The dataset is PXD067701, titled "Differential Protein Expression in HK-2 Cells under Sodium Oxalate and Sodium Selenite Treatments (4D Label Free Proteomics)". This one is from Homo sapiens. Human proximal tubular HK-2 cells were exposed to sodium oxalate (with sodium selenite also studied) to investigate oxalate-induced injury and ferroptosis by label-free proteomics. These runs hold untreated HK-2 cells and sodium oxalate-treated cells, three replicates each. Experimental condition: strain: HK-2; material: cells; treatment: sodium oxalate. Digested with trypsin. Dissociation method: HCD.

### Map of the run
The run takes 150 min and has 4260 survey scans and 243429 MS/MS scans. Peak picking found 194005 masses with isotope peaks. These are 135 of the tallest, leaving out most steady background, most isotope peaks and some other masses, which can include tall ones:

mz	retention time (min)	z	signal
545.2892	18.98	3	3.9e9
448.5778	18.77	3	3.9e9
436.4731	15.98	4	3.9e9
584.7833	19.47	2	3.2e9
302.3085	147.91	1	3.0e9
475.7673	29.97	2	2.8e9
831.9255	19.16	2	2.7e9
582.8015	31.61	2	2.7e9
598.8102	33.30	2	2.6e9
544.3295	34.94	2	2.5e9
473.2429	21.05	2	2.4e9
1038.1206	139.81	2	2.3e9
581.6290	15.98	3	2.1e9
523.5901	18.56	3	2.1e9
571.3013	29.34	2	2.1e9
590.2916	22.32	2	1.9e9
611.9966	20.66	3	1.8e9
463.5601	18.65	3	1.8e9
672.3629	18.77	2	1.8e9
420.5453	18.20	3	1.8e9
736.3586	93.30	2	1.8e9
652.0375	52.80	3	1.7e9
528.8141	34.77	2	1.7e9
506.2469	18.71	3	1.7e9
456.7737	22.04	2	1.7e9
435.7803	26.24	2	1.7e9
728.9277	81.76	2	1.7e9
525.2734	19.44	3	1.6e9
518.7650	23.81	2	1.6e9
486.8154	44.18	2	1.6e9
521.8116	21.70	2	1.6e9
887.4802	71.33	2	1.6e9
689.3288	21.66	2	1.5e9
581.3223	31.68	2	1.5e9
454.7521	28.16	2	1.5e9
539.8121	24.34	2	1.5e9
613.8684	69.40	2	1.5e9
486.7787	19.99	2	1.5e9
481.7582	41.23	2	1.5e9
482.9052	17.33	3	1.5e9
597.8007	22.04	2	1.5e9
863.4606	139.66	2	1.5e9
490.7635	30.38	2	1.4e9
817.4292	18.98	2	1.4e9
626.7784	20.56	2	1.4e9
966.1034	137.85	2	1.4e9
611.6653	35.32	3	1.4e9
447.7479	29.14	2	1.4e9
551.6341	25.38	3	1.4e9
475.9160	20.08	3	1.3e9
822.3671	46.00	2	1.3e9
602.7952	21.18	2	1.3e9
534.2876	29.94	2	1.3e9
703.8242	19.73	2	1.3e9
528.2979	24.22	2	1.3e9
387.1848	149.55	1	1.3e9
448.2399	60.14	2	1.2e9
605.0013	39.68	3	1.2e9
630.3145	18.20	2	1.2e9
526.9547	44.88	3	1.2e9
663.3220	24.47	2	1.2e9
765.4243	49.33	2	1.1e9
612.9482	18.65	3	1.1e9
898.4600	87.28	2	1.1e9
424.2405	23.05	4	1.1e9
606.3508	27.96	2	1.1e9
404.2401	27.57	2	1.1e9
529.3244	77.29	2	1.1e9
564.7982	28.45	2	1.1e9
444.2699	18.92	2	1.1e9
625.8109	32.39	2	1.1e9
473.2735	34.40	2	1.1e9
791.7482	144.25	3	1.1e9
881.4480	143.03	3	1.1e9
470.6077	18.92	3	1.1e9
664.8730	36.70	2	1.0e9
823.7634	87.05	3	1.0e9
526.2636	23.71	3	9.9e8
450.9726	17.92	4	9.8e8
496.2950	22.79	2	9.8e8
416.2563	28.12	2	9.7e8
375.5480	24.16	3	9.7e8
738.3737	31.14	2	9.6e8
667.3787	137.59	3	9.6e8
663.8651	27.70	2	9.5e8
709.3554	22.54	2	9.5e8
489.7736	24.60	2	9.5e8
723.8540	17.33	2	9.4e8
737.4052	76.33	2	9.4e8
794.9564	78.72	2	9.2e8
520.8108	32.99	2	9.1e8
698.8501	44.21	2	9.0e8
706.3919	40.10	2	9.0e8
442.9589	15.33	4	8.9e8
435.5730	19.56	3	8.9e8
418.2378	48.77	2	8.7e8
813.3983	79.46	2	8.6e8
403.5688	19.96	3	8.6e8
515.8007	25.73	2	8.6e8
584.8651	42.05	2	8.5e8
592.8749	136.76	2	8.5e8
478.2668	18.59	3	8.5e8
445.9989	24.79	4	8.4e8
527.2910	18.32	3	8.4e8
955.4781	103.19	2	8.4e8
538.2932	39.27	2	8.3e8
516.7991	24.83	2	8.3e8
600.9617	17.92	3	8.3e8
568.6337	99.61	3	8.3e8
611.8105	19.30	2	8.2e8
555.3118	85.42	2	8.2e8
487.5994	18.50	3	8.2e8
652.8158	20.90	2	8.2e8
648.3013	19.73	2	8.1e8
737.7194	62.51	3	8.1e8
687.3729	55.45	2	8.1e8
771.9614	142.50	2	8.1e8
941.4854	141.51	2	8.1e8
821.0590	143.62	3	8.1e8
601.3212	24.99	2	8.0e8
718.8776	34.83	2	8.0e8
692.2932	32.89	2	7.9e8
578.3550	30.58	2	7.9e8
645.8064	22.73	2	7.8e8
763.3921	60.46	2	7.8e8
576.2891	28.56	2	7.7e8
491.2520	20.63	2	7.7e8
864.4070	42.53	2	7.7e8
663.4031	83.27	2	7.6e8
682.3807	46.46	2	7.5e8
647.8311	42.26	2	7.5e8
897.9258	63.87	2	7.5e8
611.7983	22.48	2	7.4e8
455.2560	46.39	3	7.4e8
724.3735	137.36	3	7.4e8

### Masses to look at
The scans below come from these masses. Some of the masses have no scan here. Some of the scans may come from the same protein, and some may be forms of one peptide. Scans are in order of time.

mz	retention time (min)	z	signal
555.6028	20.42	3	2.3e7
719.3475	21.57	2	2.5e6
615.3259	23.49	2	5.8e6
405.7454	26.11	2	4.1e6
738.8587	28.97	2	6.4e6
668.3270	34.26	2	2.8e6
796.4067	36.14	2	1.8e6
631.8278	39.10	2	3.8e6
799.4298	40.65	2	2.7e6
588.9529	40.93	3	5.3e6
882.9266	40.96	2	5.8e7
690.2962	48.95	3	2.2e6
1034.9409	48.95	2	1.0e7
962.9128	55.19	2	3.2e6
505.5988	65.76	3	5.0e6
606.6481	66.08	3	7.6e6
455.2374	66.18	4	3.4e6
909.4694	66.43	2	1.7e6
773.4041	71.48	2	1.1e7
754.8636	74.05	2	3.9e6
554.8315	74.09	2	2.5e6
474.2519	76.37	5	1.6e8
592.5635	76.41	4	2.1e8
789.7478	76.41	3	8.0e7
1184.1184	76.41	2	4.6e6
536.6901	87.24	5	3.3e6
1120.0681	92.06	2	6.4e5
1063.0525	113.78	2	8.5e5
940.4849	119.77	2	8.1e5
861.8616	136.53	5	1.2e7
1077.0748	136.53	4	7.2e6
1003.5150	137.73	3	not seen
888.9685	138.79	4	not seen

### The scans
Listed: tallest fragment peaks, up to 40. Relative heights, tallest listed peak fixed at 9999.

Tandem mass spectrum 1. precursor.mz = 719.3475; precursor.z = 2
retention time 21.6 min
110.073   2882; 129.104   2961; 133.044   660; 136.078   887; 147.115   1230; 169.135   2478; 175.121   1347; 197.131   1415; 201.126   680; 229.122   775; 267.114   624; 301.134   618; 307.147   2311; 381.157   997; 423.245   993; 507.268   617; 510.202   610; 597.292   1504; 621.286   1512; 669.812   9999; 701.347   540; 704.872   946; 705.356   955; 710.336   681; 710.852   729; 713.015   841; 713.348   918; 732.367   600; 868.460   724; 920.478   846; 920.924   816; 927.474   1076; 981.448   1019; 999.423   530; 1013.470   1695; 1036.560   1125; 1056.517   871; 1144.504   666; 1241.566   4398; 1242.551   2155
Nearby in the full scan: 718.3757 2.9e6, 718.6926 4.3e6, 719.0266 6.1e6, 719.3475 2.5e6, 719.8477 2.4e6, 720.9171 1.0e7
Annotation: 175.121 [y1+], 981.448 [y8+], 1144.504 [y9+], 1241.566 [y10+], 621.286 [y10++], 669.812 [y11++], 197.131 [b2+], 169.135 [a2+], 710.336 [parent-H2O++], 201.126 [int(SL)], 133.044 [imm. C(cam)], 136.078 [imm. Y]
Top candidate: VPPYC(cam)TEESLSR
Match probability: 90%

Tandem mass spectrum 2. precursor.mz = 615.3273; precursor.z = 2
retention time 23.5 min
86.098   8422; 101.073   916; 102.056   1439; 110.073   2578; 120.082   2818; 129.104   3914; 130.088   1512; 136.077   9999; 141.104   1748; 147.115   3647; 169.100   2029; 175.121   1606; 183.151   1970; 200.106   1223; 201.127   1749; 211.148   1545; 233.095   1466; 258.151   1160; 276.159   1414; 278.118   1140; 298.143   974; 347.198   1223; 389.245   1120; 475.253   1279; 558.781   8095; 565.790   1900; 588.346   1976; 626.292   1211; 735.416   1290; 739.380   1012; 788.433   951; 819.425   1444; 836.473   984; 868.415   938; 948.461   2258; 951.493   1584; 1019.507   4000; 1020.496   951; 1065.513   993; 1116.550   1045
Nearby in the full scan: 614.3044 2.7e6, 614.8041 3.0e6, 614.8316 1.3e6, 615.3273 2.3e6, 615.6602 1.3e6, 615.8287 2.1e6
Annotation: 147.115 [y1+], 276.159 [y2+], 389.245 [y3+], 819.425 [y7+], 948.461 [y8+], 1019.507 [y9+], 1116.550 [y10+], 558.781 [y10++], 211.148 [b2+], 129.104 [y1-H2O+], 130.088 [y1-NH3+], 258.151 [y2-H2O+], 1065.513 [b10-H2O+], 183.151 [a2+], 141.104 [int(PA-CO)], 169.100 [int(PA)], 298.143 [int(PAE)], 86.098 [imm. L/I], 102.056 [imm. E]
Top candidate: LPAEEDSVLEK
Match probability: 99%

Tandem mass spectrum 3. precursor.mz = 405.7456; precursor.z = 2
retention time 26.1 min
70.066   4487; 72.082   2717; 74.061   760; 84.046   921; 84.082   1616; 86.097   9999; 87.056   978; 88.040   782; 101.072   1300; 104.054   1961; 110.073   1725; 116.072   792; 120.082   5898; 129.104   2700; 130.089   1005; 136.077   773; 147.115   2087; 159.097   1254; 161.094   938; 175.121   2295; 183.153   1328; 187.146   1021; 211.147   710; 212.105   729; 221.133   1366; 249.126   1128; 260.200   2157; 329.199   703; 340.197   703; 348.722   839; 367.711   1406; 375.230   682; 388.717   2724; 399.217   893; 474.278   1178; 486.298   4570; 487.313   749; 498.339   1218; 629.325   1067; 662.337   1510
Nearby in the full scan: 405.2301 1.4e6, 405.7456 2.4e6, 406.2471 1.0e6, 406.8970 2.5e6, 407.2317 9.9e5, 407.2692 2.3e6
Annotation: 147.115 [y1+], 260.200 [y2+], 486.298 [y4+], 348.722 [y6++], 212.105 [b2+], 129.104 [y1-H2O+], 130.089 [y1-NH3+], 87.056 [a1+], 70.066 [imm. P], 84.046 [imm. E-H2O], 84.082 [imm. K-NH3], 86.097 [imm. L/I]
Top candidate: NPLPELK
Match probability: 98%

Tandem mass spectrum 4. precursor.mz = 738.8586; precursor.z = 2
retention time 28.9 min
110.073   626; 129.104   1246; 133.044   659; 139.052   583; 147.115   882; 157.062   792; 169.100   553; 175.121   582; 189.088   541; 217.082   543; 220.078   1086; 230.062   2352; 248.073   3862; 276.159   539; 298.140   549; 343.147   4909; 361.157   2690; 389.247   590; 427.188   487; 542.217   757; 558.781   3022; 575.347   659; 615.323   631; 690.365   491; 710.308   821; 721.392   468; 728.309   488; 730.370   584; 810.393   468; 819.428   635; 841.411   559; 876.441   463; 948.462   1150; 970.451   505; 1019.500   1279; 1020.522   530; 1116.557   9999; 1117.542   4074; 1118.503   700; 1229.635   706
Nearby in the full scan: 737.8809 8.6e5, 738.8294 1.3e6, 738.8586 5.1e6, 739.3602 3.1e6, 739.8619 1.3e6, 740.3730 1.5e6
Relative to scan 2, the neutral mass is about 247.06 Da heavier. Recurring here: that scan's y1+, y2+, y3+, y7+, y8+, y9+, y10+ and y10++.
Annotation: 147.115 [y1+], 276.159 [y2+], 389.247 [y3+], 575.347 [y5+], 819.428 [y7+], 948.462 [y8+], 1019.500 [y9+], 1116.557 [y10+], 558.781 [y10++], 1229.635 [y11+], 615.323 [y11++], 248.073 [b2+], 361.157 [b3+], 129.104 [y1-H2O+], 230.062 [b2-H2O+], 343.147 [b3-H2O+], 133.044 [a1+], 220.078 [a2+], 169.100 [int(PA)], 427.188 [int(PAEE)], 542.217 [int(PAEED)]
Top candidate: C(cam)SLPAEEDSVLEK
Match probability: 99%

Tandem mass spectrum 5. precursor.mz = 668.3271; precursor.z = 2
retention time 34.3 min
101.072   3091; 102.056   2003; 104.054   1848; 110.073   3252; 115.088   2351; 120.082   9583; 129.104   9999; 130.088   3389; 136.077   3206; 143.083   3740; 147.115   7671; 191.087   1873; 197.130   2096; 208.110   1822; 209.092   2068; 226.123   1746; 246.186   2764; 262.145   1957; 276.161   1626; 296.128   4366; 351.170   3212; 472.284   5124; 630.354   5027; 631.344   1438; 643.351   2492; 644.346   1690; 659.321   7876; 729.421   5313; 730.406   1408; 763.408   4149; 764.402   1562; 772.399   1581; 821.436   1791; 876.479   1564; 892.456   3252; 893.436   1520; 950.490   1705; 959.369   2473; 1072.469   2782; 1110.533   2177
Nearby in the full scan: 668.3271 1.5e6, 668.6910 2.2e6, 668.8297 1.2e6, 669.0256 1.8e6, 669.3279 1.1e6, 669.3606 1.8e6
Annotation: 147.115 [y1+], 246.186 [y2+], 763.408 [y7+], 892.456 [y8+], 1110.533 [y10+], 226.123 [b2+], 129.104 [y1-H2O+], 130.088 [y1-NH3+], 208.110 [b2-H2O+], 209.092 [b2-NH3+], 296.128 [b3-NH3+], 959.369 [b9-H2O+], 1072.469 [b10-H2O+], 101.072 [a1+], 659.321 [parent-H2O++], 102.056 [imm. E], 104.054 [imm. M]
Top candidate: QPSMESDMALVK
Match probability: 90%

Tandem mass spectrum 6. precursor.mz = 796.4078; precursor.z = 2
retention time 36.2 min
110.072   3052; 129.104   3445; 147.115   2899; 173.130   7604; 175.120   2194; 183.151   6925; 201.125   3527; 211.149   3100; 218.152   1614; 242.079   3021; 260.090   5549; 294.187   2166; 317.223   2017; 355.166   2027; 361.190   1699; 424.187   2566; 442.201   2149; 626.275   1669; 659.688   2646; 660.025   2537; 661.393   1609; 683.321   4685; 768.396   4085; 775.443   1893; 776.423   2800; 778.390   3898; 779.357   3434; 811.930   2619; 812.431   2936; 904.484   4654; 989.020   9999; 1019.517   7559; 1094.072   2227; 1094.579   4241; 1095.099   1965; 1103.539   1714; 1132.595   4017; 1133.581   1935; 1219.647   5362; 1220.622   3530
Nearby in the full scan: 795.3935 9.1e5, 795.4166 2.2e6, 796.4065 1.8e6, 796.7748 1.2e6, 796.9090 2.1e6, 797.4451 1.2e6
Annotation: 147.115 [y1+], 218.152 [y2+], 317.223 [y3+], 661.393 [y7+], 776.423 [y8+], 904.484 [y10+], 1019.517 [y11+], 1132.595 [y12+], 260.090 [b3+], 129.104 [y1-H2O+], 201.125 [y2-NH3+], 242.079 [b3-H2O+], 355.166 [b4-H2O+], 442.201 [b5-H2O+]
Top candidate: DGSLSLDGADSTGVVAK
Match probability: 99%

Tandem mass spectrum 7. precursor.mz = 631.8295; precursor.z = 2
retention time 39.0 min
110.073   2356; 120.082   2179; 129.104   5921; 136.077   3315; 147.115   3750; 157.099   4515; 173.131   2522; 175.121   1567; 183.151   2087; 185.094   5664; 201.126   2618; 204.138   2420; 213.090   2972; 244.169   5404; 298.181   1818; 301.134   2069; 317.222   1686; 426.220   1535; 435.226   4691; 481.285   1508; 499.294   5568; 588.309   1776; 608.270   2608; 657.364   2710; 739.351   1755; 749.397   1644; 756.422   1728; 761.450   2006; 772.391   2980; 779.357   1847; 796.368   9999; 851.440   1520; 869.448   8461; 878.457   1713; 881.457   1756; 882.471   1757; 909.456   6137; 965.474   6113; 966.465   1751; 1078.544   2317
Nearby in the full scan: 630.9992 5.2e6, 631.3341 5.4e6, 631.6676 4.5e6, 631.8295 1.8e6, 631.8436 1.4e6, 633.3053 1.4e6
Annotation: 147.115 [y1+], 204.138 [y2+], 317.222 [y3+], 749.397 [y7+], 965.474 [y9+], 588.309 [y11++], 185.094 [b2+], 298.181 [b3+], 129.104 [y1-H2O+], 157.099 [a2+]
Top candidate: SPLSETEMALGK
Match probability: 99%

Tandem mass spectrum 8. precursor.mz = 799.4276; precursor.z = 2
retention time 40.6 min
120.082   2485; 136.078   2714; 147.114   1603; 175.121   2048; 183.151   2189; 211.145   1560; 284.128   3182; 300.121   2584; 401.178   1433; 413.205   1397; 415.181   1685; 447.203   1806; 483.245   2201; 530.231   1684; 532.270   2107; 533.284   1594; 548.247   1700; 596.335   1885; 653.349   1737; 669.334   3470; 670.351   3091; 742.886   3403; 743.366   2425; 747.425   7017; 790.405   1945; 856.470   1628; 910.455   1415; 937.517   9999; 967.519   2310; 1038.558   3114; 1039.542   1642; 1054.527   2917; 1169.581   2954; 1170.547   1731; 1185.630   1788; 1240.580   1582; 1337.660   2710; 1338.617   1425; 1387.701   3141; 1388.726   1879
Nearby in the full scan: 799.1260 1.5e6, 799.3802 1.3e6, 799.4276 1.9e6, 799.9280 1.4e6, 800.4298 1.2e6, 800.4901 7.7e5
Annotation: 147.114 [y1+], 533.284 [y5+], 670.351 [y6+], 937.517 [y9+], 1038.558 [y10+], 1185.630 [y11+], 1387.701 [y13+], 742.886 [y14++], 211.145 [b2+], 413.205 [b4+], 910.455 [b9-H2O+], 183.151 [a2+], 790.405 [parent-H2O++], 300.121 [int(PSD)], 120.082 [imm. F]
Top candidate: LPSDFTPAVHASLDK
Match probability: 99%

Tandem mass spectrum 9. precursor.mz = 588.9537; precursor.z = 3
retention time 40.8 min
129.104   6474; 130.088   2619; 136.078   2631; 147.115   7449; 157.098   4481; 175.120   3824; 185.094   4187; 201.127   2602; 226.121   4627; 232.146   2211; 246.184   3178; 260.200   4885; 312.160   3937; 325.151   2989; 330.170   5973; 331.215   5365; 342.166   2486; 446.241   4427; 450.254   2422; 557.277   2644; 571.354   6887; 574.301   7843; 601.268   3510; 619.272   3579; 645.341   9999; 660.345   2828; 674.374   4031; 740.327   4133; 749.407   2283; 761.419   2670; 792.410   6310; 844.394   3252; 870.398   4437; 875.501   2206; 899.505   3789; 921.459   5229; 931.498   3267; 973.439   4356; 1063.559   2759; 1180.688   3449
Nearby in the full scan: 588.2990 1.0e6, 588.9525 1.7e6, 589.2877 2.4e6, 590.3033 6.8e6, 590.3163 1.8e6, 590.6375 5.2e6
Annotation: 175.120 [y1+], 232.146 [y2+], 331.215 [y3+], 446.241 [y4+], 574.301 [y5+], 645.341 [y6+], 792.410 [y7+], 921.459 [y8+], 185.094 [b2+], 844.394 [b8+], 973.439 [b9+], 557.277 [y5-NH3+], 601.268 [b6-H2O+], 157.098 [a2+], 226.121 [int(PQ)], 136.078 [imm. Y]
Top candidate: SPPYSSPQEFAQDVGR
Match probability: 99%

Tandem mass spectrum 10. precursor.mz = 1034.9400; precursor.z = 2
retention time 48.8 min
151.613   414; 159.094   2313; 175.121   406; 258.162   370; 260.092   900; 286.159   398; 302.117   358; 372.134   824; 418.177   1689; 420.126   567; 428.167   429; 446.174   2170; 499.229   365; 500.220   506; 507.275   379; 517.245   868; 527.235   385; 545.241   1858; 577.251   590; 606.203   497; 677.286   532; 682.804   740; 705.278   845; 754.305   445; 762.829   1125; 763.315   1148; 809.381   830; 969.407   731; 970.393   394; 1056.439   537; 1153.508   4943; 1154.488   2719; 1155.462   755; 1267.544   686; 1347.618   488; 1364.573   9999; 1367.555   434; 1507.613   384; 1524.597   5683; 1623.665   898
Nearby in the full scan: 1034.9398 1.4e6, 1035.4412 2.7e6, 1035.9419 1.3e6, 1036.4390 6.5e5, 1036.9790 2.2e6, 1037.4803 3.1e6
Annotation: 175.121 [y1+], 507.275 [y4+], 809.381 [y7+], 969.407 [y8+], 1056.439 [y9+], 1153.508 [y10+], 577.251 [y10++], 1267.544 [y11+], 1364.573 [y12+], 682.804 [y12++], 1524.597 [y13+], 762.829 [y13++], 1623.665 [y14+], 260.092 [b3+], 446.174 [b4+], 545.241 [b5+], 705.278 [b6+], 1507.613 [y13-NH3+], 754.305 [y13-NH3++], 428.167 [b4-H2O+], 527.235 [b5-H2O+], 418.177 [a4+], 517.245 [a5+], 258.162 [int(WV-CO)], 286.159 [int(WV)], 302.117 [int(DW)], 159.094 [imm. W]
Top candidate: SGDWVC(cam)PNPSC(cam)GNMNFAR
Match probability: 99%

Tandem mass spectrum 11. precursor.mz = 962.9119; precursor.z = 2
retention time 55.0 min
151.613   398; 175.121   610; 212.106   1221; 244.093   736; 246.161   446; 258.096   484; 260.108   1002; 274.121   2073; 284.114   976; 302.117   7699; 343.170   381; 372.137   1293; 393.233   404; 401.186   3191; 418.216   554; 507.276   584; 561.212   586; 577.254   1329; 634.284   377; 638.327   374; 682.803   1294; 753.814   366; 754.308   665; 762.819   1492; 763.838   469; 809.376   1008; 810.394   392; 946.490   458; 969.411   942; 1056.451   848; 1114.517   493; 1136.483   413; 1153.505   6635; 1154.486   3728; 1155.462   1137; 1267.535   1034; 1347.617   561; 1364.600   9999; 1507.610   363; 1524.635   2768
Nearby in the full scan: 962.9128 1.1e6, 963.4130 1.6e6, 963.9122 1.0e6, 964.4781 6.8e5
Relative to scan 10, the neutral mass is about 144.06 Da lighter. Shared peaks include scan 10's y8+, y9+, y10+, y10++, y11+, y12+, y12++ and y13++. Moved by the same mass: that scan's b4+ to 302.117 (b2+ here), b5+ to 401.186 (b3+ here), b6+ to 561.212 (b4+ here).
Annotation: 175.121 [y1+], 246.161 [y2+], 393.233 [y3+], 507.276 [y4+], 638.327 [y5+], 809.376 [y7+], 969.411 [y8+], 1056.451 [y9+], 1153.505 [y10+], 577.254 [y10++], 1267.535 [y11+], 634.284 [y11++], 1364.600 [y12+], 682.803 [y12++], 1524.635 [y13+], 762.819 [y13++], 302.117 [b2+], 401.186 [b3+], 561.212 [b4+], 1136.483 [y10-NH3+], 1507.610 [y13-NH3+], 753.814 [y13-H2O++], 754.308 [b6-H2O+], 1155.462 [b10-H2O+], 274.121 [a2+], 212.106 [int(PN)], 258.096 [int(C(cam)P)], 260.108 [int(VC(cam))], 372.137 [int(C(cam)PN)]
Top candidate: DWVC(cam)PNPSC(cam)GNMNFAR
Match probability: 99%

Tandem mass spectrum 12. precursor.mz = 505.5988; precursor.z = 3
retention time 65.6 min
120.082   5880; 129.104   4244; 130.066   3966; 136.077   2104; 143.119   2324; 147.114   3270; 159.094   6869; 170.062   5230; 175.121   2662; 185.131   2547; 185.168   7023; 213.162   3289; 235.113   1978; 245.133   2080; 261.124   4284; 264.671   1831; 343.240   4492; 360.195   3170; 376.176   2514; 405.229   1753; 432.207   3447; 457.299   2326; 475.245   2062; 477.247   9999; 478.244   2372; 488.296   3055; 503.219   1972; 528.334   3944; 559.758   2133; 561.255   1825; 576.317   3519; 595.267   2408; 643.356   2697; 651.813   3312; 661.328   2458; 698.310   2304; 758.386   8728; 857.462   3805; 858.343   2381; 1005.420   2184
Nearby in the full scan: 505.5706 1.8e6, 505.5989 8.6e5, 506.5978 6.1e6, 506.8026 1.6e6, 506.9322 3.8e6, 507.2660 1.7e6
Annotation: 175.121 [y1+], 432.207 [y3+], 561.255 [y4+], 698.310 [y5+], 858.343 [y6+], 1005.420 [y7+], 559.758 [y8++], 595.267 [y9++], 651.813 [y10++], 213.162 [b2+], 185.168 [a2+], 120.082 [imm. F]
Top candidate: VLLALFC(cam)HEPC(cam)R
Match probability: 99%

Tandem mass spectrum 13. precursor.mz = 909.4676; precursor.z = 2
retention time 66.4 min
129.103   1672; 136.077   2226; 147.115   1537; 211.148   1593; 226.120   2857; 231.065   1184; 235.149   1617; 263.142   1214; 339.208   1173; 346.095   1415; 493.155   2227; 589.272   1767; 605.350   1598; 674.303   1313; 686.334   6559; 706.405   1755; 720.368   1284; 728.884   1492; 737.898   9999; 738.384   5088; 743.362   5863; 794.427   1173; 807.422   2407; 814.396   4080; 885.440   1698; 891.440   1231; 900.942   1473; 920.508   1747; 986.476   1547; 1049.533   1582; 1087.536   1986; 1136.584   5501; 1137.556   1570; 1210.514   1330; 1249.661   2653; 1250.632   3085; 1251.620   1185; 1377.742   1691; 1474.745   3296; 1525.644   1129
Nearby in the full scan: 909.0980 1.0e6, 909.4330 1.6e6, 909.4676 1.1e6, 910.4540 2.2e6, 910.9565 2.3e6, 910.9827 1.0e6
Annotation: 147.115 [y1+], 605.350 [y5+], 720.368 [y6+], 807.422 [y7+], 920.508 [y8+], 1049.533 [y9+], 1136.584 [y10+], 1249.661 [y11+], 1377.742 [y13+], 1474.745 [y14+], 737.898 [y14++], 794.427 [y15++], 231.065 [b2+], 129.103 [y1-H2O+], 728.884 [y14-H2O++], 900.942 [parent-NH3++], 226.120 [int(PGA)], 339.208 [int(LPGA)]
Top candidate: DDLPGALSELSDLHAHK
Match probability: 99%

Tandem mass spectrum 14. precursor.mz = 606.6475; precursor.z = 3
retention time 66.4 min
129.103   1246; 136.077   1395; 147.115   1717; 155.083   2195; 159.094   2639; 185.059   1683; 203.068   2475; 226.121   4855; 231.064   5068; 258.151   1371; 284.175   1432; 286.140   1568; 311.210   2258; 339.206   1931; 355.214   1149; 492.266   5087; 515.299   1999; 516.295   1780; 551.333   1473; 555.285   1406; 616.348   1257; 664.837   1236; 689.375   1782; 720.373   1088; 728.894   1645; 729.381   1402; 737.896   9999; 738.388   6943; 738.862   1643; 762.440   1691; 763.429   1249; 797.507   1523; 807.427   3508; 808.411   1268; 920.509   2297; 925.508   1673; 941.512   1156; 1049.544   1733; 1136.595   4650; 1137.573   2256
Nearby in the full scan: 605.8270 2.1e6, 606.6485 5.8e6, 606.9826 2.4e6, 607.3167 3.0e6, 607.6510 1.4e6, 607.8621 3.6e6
Same neutral mass as scan 13, at another charge and at about the same time. Shared peaks include scan 13's b2+, y1+, y6+, y7+, y8+, y9+, y10+ and y14++.
Annotation: 147.115 [y1+], 284.175 [y2+], 355.214 [y3+], 492.266 [y4+], 720.373 [y6+], 807.427 [y7+], 920.509 [y8+], 1049.544 [y9+], 1136.595 [y10+], 689.375 [y13++], 737.896 [y14++], 231.064 [b2+], 129.103 [y1-H2O+], 728.894 [y14-H2O++], 729.381 [y14-NH3++], 203.068 [a2+], 226.121 [int(PGA)], 339.206 [int(LPGA)], 555.285 [int(PGALSE)]
Top candidate: DDLPGALSELSDLHAHK
Match probability: 99%

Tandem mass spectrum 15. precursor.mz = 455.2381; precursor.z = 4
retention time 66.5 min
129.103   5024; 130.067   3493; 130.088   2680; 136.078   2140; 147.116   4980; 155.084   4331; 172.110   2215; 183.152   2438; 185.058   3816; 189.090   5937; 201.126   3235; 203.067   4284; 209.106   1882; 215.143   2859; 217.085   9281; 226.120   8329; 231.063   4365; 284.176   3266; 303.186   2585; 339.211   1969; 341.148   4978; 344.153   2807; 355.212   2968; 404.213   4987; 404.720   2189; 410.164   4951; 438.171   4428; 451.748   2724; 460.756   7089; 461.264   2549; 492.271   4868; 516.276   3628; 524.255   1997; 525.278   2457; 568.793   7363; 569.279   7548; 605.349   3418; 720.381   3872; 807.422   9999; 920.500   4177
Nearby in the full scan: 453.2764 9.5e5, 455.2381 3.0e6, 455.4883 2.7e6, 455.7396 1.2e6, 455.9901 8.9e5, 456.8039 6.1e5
The same neutral mass as scan 14, in a different charge state and at about the same time. Shared peaks include that scan's b2+, y1+, y2+, y3+, y4+, y6+, y7+ and y8+.
Annotation: 147.116 [y1+], 284.176 [y2+], 355.212 [y3+], 492.271 [y4+], 303.186 [y5++], 720.381 [y6+], 807.422 [y7+], 404.213 [y7++], 920.500 [y8+], 460.756 [y8++], 525.278 [y9++], 568.793 [y10++], 231.063 [b2+], 344.153 [b3+], 129.103 [y1-H2O+], 130.088 [y1-NH3+], 451.748 [y8-H2O++], 516.276 [y9-H2O++], 203.067 [a2+], 155.084 [int(PG)], 189.090 [int(SE-CO)], 201.126 [int(LS)], 209.106 [int(HA)], 217.085 [int(SE)], 226.120 [int(PGA)]
Top candidate: DDLPGALSELSDLHAHK
Match probability: 99%

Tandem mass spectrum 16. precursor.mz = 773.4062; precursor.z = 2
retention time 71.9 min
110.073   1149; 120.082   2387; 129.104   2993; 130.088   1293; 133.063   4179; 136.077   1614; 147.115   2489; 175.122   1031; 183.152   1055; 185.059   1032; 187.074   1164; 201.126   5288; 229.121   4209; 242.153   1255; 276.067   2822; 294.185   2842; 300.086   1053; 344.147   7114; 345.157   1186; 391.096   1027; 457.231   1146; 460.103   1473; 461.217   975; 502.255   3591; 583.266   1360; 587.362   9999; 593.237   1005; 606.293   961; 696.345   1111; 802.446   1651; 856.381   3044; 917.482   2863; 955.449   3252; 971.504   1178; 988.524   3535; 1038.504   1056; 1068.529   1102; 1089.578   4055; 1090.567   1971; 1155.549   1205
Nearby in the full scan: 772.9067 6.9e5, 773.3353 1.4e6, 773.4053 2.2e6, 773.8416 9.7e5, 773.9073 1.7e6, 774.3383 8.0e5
Annotation: 147.115 [y1+], 294.185 [y2+], 587.362 [y5+], 802.446 [y7+], 917.482 [y8+], 988.524 [y9+], 1089.578 [y10+], 229.121 [b2+], 344.147 [b3+], 457.231 [b4+], 129.104 [y1-H2O+], 130.088 [y1-NH3+], 971.504 [y9-NH3+], 201.126 [a2+], 187.074 [int(AD)], 120.082 [imm. F]
Top candidate: DLDLTADSQPPVFK
Match probability: 99%

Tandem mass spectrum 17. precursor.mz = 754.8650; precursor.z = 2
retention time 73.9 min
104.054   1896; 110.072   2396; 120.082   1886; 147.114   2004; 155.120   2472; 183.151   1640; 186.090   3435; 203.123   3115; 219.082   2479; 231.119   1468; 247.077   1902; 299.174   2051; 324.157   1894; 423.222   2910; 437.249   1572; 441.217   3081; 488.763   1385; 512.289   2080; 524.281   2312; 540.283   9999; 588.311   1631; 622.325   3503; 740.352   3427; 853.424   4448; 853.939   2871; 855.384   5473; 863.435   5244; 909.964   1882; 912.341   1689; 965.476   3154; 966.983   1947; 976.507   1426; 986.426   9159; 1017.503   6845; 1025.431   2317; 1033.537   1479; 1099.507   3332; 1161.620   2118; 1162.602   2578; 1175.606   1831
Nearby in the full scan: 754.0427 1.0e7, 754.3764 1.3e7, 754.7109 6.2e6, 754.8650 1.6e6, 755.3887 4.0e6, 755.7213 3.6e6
Against scan 7, the neutral mass is about 246.07 Da heavier. Shared peaks include that scan's y1+, y9+ and y11++.
Annotation: 147.114 [y1+], 965.476 [y9+], 1175.606 [y11+], 588.311 [y11++], 247.077 [b2+], 219.082 [a2+], 104.054 [imm. M]
Top candidate: DMSPLSETEMALGK
Match probability: 90%
Further peaks fit a co-eluting peptide: TTTHVPPELGQIMDSETFEK/3 at m/z 754.04, with 540.283 [b5+], 740.352 [y6+], 855.384 [y7+], 863.435 [b8+], 986.426 [y8+], 1033.537 [b10+], 1099.507 [y9+]

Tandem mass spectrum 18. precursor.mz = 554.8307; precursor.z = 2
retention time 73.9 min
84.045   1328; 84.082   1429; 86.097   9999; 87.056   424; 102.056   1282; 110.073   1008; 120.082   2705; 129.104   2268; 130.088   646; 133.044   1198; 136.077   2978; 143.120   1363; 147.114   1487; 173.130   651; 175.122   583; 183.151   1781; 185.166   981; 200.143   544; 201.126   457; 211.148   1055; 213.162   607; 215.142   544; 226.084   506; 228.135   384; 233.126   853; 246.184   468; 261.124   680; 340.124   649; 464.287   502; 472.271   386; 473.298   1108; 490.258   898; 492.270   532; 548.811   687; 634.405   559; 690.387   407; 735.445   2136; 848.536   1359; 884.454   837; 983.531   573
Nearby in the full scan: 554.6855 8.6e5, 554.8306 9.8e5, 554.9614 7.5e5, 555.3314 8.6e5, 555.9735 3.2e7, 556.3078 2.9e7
Annotation: 147.114 [y1+], 246.184 [y2+], 634.405 [y5+], 735.445 [y6+], 848.536 [y7+], 473.298 [y8++], 261.124 [b2+], 129.104 [y1-H2O+], 130.088 [y1-NH3+], 464.287 [y8-H2O++], 233.126 [a2+], 183.151 [int(PL-CO)], 200.143 [int(QV-CO)], 211.148 [int(PL)], 215.142 [int(LT)], 228.135 [int(QV)], 84.045 [imm. Q-NH3], 84.082 [imm. K-NH3], 86.097 [imm. L/I], 120.082 [imm. F], 136.077 [imm. Y]
Top candidate: YPLTFIQVK
Match probability: 99%

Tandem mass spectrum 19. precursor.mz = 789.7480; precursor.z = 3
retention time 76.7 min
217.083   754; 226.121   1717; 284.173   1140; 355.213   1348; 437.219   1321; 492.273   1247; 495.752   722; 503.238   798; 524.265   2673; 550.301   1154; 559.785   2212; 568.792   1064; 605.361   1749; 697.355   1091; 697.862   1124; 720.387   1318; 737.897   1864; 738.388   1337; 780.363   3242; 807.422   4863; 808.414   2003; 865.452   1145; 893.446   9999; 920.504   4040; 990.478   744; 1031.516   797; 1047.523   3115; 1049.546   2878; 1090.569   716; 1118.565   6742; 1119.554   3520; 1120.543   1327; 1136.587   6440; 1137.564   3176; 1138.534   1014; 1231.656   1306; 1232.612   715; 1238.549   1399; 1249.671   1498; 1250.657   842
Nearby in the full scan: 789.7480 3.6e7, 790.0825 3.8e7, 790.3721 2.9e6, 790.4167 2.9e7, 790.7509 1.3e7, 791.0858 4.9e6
Compared with scan 15, this peptide measures about 549.30 Da heavier. Shared peaks include scan 15's y2+, y3+, y4+, y6+, y7+, y8+ and y10++. Moved by the same mass: scan 15's b2+ to 780.363 (b7+ here), b3+ to 893.446 (b8+ here).
Annotation: 284.173 [y2+], 355.213 [y3+], 492.273 [y4+], 605.361 [y5+], 720.387 [y6+], 807.422 [y7+], 920.504 [y8+], 1049.546 [y9+], 1136.587 [y10+], 568.792 [y10++], 1249.671 [y11+], 737.897 [y14++], 437.219 [b4+], 550.301 [b5+], 780.363 [b7+], 893.446 [b8+], 495.752 [b9++], 1047.523 [b10+], 524.265 [b10++], 1118.565 [b11+], 559.785 [b11++], 1231.656 [b12+], 1119.554 [y10-NH3+], 865.452 [a8+], 1090.569 [a11+], 217.083 [int(SE)], 226.121 [int(PGA)]
Top candidate: AVEHLDDLPGALSELSDLHAHK
Match probability: 99%

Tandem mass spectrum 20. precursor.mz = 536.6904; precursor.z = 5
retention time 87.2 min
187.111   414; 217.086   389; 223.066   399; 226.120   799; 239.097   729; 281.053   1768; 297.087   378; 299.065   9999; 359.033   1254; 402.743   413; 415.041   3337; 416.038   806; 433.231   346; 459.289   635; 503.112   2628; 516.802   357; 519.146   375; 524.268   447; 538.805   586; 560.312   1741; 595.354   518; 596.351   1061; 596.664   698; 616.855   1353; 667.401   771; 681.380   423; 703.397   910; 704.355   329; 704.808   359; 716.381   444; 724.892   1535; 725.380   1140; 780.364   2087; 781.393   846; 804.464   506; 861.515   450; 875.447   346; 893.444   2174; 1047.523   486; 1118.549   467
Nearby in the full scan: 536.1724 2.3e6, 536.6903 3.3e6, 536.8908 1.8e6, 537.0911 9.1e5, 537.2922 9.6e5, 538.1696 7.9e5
Annotation: 667.401 [y5+], 804.464 [y6+], 402.743 [y6++], 459.289 [y7++], 516.802 [y8++], 560.312 [y9++], 616.855 [y10++], 681.380 [y11++], 724.892 [y12++], 780.364 [b7+], 893.444 [b8+], 1047.523 [b10+], 524.268 [b10++], 1118.549 [b11+], 716.381 [y12-NH3++], 875.447 [b8-H2O+], 226.120 [int(PGA)]
Top candidate: AVEHLDDLPGALSELSDLHAHK(carb)LR
Match probability: 40%

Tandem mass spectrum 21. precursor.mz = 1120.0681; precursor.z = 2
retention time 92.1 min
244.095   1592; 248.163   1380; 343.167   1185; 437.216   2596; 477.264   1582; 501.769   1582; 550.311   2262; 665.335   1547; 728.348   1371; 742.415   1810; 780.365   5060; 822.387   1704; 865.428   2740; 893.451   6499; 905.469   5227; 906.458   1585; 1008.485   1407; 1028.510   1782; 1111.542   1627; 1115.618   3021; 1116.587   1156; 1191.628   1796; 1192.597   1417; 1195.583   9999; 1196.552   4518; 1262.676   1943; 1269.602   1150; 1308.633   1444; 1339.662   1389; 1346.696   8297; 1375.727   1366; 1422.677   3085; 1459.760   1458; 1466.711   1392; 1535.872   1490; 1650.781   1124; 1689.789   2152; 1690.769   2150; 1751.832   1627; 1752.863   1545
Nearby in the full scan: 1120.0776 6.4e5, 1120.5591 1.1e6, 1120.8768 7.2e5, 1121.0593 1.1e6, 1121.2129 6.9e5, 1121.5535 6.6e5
Against scan 19, the neutral mass is about 128.10 Da lighter. Shared peaks include that scan's b4+, b5+, b7+ and b8+. Shifted by that mass: scan 19's y5+ to 477.264 (y4+ here), y10+ to 1008.485 (y9+ here).
Annotation: 477.264 [y4+], 1008.485 [y9+], 1192.597 [y11+], 1346.696 [y13+], 1459.760 [y14+], 1689.789 [y16+], 437.216 [b4+], 550.311 [b5+], 665.335 [b6+], 780.365 [b7+], 893.451 [b8+], 1111.542 [parent-NH3++]
Top candidate: AVEHLDDLPGALSELSDLHAH
Match probability: 90%

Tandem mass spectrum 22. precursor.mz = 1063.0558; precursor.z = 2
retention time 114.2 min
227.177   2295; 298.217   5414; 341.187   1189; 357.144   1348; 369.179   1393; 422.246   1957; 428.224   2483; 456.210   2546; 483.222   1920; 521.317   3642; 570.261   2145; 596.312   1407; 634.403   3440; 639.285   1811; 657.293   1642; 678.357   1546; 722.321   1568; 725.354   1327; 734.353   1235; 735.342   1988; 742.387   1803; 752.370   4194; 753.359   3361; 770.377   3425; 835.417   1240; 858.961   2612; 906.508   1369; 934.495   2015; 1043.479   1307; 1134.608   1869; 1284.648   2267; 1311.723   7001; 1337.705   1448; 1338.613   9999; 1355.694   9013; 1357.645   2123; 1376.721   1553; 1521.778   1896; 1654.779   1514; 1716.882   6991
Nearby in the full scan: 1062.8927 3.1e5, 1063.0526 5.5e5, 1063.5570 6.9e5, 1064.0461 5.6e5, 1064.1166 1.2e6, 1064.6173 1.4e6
Annotation: 1338.613 [y11+]
Top candidate: TLFVLNVPPYC(cam)TEESLSR
Match probability: 60%
Next best: AWEARPPRESSDVPPM(ox)KR 15%

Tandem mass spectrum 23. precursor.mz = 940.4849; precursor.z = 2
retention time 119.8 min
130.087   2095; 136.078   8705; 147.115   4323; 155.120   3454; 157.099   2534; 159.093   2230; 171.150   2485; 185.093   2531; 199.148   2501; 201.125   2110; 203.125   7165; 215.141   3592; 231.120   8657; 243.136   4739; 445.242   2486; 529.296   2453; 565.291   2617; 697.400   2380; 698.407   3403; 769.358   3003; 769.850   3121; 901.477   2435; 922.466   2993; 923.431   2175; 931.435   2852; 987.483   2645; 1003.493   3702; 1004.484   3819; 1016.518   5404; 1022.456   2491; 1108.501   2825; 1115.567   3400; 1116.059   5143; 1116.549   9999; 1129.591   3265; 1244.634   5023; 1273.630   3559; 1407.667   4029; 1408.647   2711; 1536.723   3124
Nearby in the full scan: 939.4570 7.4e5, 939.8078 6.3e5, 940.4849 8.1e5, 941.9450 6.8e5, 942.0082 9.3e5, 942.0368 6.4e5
Annotation: 147.115 [y1+], 1016.518 [y9+], 1129.591 [y10+], 1244.634 [y11+], 1536.723 [y13+], 231.120 [b2+], 1108.501 [b9+], 130.087 [y1-NH3+], 203.125 [a2+], 136.078 [imm. Y]
Top candidate: VMLEYDIDEAQALLEK
Match probability: 80%

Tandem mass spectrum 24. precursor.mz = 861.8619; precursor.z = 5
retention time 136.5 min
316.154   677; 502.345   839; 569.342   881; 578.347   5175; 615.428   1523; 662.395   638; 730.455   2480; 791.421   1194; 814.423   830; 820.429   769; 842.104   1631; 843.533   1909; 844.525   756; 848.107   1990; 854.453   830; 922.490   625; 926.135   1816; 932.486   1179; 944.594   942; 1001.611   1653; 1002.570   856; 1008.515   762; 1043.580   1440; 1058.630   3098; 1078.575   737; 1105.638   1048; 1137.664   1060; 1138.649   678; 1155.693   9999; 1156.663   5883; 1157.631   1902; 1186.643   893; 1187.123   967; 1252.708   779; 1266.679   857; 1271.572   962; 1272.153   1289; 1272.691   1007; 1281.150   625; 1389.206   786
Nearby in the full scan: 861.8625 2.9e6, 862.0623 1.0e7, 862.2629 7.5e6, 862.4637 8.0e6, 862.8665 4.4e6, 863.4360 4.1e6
Annotation: 502.345 [y4+], 615.428 [y5+], 730.455 [y6+], 843.533 [y7+], 944.594 [y8+], 1001.611 [y9+], 1058.630 [y10+], 1155.693 [y11+], 578.347 [y11++], 922.490 [b15++], 1078.575 [b18++], 1186.643 [b20++], 791.421 [b20+++], 820.429 [b21+++], 1137.664 [y11-H2O+], 1138.649 [y11-NH3+], 569.342 [y11-H2O++], 1272.153 [b22-NH3++], 1389.206 [b24-NH3++], 316.154 [int(SLD)]
Top candidate: VLLALFC(cam)HEPC(cam)RPLHQLATDSTFSLDQPGGTLDLTLIR
Match probability: 90%

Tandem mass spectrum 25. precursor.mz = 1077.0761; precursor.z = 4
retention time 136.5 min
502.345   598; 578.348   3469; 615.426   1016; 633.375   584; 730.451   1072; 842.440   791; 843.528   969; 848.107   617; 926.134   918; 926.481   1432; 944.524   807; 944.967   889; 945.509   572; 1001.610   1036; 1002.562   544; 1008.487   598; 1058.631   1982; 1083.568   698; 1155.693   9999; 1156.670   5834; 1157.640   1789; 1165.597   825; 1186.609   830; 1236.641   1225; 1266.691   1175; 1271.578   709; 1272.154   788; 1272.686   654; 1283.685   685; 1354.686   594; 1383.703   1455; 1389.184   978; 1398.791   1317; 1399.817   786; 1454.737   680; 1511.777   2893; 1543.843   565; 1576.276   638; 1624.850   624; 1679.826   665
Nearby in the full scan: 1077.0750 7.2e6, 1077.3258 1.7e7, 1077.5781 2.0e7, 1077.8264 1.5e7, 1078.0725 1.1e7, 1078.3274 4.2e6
The same neutral mass as scan 24, at another charge and at about the same time. Shared peaks include scan 24's y4+, y5+, y6+, y7+, y9+, y10+, y11+ and y11++.
Annotation: 502.345 [y4+], 615.426 [y5+], 730.451 [y6+], 843.528 [y7+], 1001.610 [y9+], 1058.631 [y10+], 1155.693 [y11+], 578.348 [y11++], 1398.791 [y13+], 1083.568 [b9+], 1186.609 [b20++], 1511.777 [b26++], 1266.691 [y12-NH3+], 633.375 [y12-H2O++], 1272.154 [b22-NH3++], 1389.184 [b24-NH3++]
Top candidate: VLLALFC(cam)HEPC(cam)RPLHQLATDSTFSLDQPGGTLDLTLIR
Match probability: 90%

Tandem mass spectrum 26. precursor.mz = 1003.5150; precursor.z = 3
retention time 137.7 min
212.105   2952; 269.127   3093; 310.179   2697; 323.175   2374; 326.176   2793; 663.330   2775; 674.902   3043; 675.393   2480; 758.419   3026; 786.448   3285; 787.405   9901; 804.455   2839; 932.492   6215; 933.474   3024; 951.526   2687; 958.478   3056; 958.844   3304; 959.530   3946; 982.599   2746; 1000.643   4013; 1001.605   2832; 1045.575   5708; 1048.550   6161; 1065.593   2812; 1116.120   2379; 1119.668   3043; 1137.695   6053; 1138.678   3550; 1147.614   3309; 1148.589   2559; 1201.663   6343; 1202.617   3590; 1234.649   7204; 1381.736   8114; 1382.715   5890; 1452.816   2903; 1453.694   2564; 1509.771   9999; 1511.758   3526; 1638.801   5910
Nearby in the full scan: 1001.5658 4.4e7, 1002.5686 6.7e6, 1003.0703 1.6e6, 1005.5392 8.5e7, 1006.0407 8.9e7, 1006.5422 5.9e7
Annotation: 663.330 [y5+], 1452.816 [b13+]
Top candidate: GQFNFVHVIVTPLDYEC(cam)NLVSLQC(cam)R
Match probability: 60%

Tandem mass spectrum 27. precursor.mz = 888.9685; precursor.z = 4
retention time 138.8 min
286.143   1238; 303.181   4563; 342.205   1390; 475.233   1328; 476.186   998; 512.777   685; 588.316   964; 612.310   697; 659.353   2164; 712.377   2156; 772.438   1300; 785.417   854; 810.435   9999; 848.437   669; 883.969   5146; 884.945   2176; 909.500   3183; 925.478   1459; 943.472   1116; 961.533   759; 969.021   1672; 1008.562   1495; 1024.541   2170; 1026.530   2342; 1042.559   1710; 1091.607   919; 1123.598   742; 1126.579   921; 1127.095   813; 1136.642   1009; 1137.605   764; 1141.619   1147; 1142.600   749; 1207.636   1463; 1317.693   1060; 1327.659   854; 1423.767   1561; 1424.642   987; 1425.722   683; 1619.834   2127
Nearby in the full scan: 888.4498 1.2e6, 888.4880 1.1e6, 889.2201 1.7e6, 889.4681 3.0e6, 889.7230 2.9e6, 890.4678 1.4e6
Annotation: 303.181 [y2+], 475.233 [y4+], 588.316 [y5+], 659.353 [y6+], 772.438 [y7+], 909.500 [y8+], 1008.562 [y9+], 1136.642 [y10+], 1207.636 [y11+], 1423.767 [y13+], 712.377 [y13++], 1619.834 [y15+], 810.435 [y15++], 883.969 [y16++], 969.021 [y18++], 1026.530 [y19++], 1126.579 [y21++], 342.205 [b3+], 785.417 [b7+], 943.472 [b9+], 1042.559 [b10+], 1141.619 [b11+], 286.143 [y5-NH3++], 925.478 [b9-H2O+], 1024.541 [b10-H2O+], 1123.598 [b11-H2O+], 476.186 [int(C(cam)SLD)]
Top candidate: VLEVDTQGTVVC(cam)SLDGLFPVSEAQVHLALGDQR
Match probability: 99%

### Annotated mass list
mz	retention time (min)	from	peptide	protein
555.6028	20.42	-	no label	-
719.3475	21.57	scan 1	VPPYC(cam)TEESLSR	RRP7A
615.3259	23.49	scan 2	LPAEEDSVLEK	MAP4
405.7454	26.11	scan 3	NPLPELK	ICAM1
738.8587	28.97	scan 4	C(cam)SLPAEEDSVLEK	MAP4
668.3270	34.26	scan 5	QPSMESDMALVK	MAP4
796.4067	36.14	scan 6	DGSLSLDGADSTGVVAK	TRIM28
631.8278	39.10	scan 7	SPLSETEMALGK	MAP4
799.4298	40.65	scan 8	LPSDFTPAVHASLDK	HBA of Bos taurus (or a close relative), a contaminant
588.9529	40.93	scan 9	SPPYSSPQEFAQDVGR	TRIM28
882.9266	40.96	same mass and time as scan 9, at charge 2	SPPYSSPQEFAQDVGR	TRIM28
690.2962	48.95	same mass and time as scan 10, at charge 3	SGDWVC(cam)PNPSC(cam)GNMNFAR	TAF15
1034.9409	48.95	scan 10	SGDWVC(cam)PNPSC(cam)GNMNFAR	TAF15
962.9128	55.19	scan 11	DWVC(cam)PNPSC(cam)GNMNFAR	TAF15
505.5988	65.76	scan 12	VLLALFC(cam)HEPC(cam)R	TRIM28
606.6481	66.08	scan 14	DDLPGALSELSDLHAHK	HBA of Bos taurus (or a close relative), a contaminant
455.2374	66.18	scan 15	DDLPGALSELSDLHAHK	HBA of Bos taurus (or a close relative), a contaminant
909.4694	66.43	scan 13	DDLPGALSELSDLHAHK	HBA of Bos taurus (or a close relative), a contaminant
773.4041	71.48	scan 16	DLDLTADSQPPVFK	TRIM28
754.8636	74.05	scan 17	DMSPLSETEMALGK	MAP4
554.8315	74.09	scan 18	YPLTFIQVK	GLB1
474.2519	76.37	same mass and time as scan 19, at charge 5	AVEHLDDLPGALSELSDLHAHK	HBA of Bos taurus (or a close relative), a contaminant
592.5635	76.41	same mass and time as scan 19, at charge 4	AVEHLDDLPGALSELSDLHAHK	HBA of Bos taurus (or a close relative), a contaminant
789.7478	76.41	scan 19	AVEHLDDLPGALSELSDLHAHK	HBA of Bos taurus (or a close relative), a contaminant
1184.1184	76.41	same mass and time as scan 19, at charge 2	AVEHLDDLPGALSELSDLHAHK	HBA of Bos taurus (or a close relative), a contaminant
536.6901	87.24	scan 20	AVEHLDDLPGALSELSDLHAHK(carb)LR (only a guess)	HBA of Bos taurus (or a close relative), a contaminant, if the peptide is right
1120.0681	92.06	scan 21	AVEHLDDLPGALSELSDLHAH	HBA of Bos taurus (or a close relative), a contaminant
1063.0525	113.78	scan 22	TLFVLNVPPYC(cam)TEESLSR (uncertain)	RRP7A, if the peptide is right
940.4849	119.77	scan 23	VMLEYDIDEAQALLEK (uncertain)	VBP1, if the peptide is right
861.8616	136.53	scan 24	VLLALFC(cam)HEPC(cam)RPLHQLATDSTFSLDQPGGTLDLTLIR	TRIM28
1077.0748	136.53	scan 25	VLLALFC(cam)HEPC(cam)RPLHQLATDSTFSLDQPGGTLDLTLIR	TRIM28
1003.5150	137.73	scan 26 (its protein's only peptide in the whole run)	GQFNFVHVIVTPLDYEC(cam)NLVSLQC(cam)R (uncertain)	TSC2, if the peptide is right (rests on one peptide)
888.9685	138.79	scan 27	VLEVDTQGTVVC(cam)SLDGLFPVSEAQVHLALGDQR	ICAM1

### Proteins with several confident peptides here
- Scans 2, 4, 5, 7 and 17: 5 peptides of Microtubule-associated protein 4 (MAP4, P27816). These scans cover residues 293-304, 505-518 and 635-647 of its 1152 residues.
- Scans 3 and 27: 2 peptides of Intercellular adhesion molecule 1 (ICAM1, P05362). These scans cover residues 226-258 and 424-430 of its 532 residues.
- Scans 6, 9, 12, 16, 24 and 25: 5 peptides of Transcription intermediary factor 1-beta (TRIM28, Q13263). These scans cover residues 494-507, 679-695, 707-744 and 752-767 of its 835 residues.
- Scans 8, 13, 14, 15, 19 and 21: 4 peptides of Hemoglobin subunit alpha (HBA, P01966, Bos taurus), a common contaminant. These scans cover residues 70-91 and 114-128 of its 142 residues. Scan 20 may belong here too.
- Scans 10 and 11: 2 peptides of TATA-binding protein-associated factor 2N (TAF15, Q92804). These scans cover residues 355-372 of its 592 residues.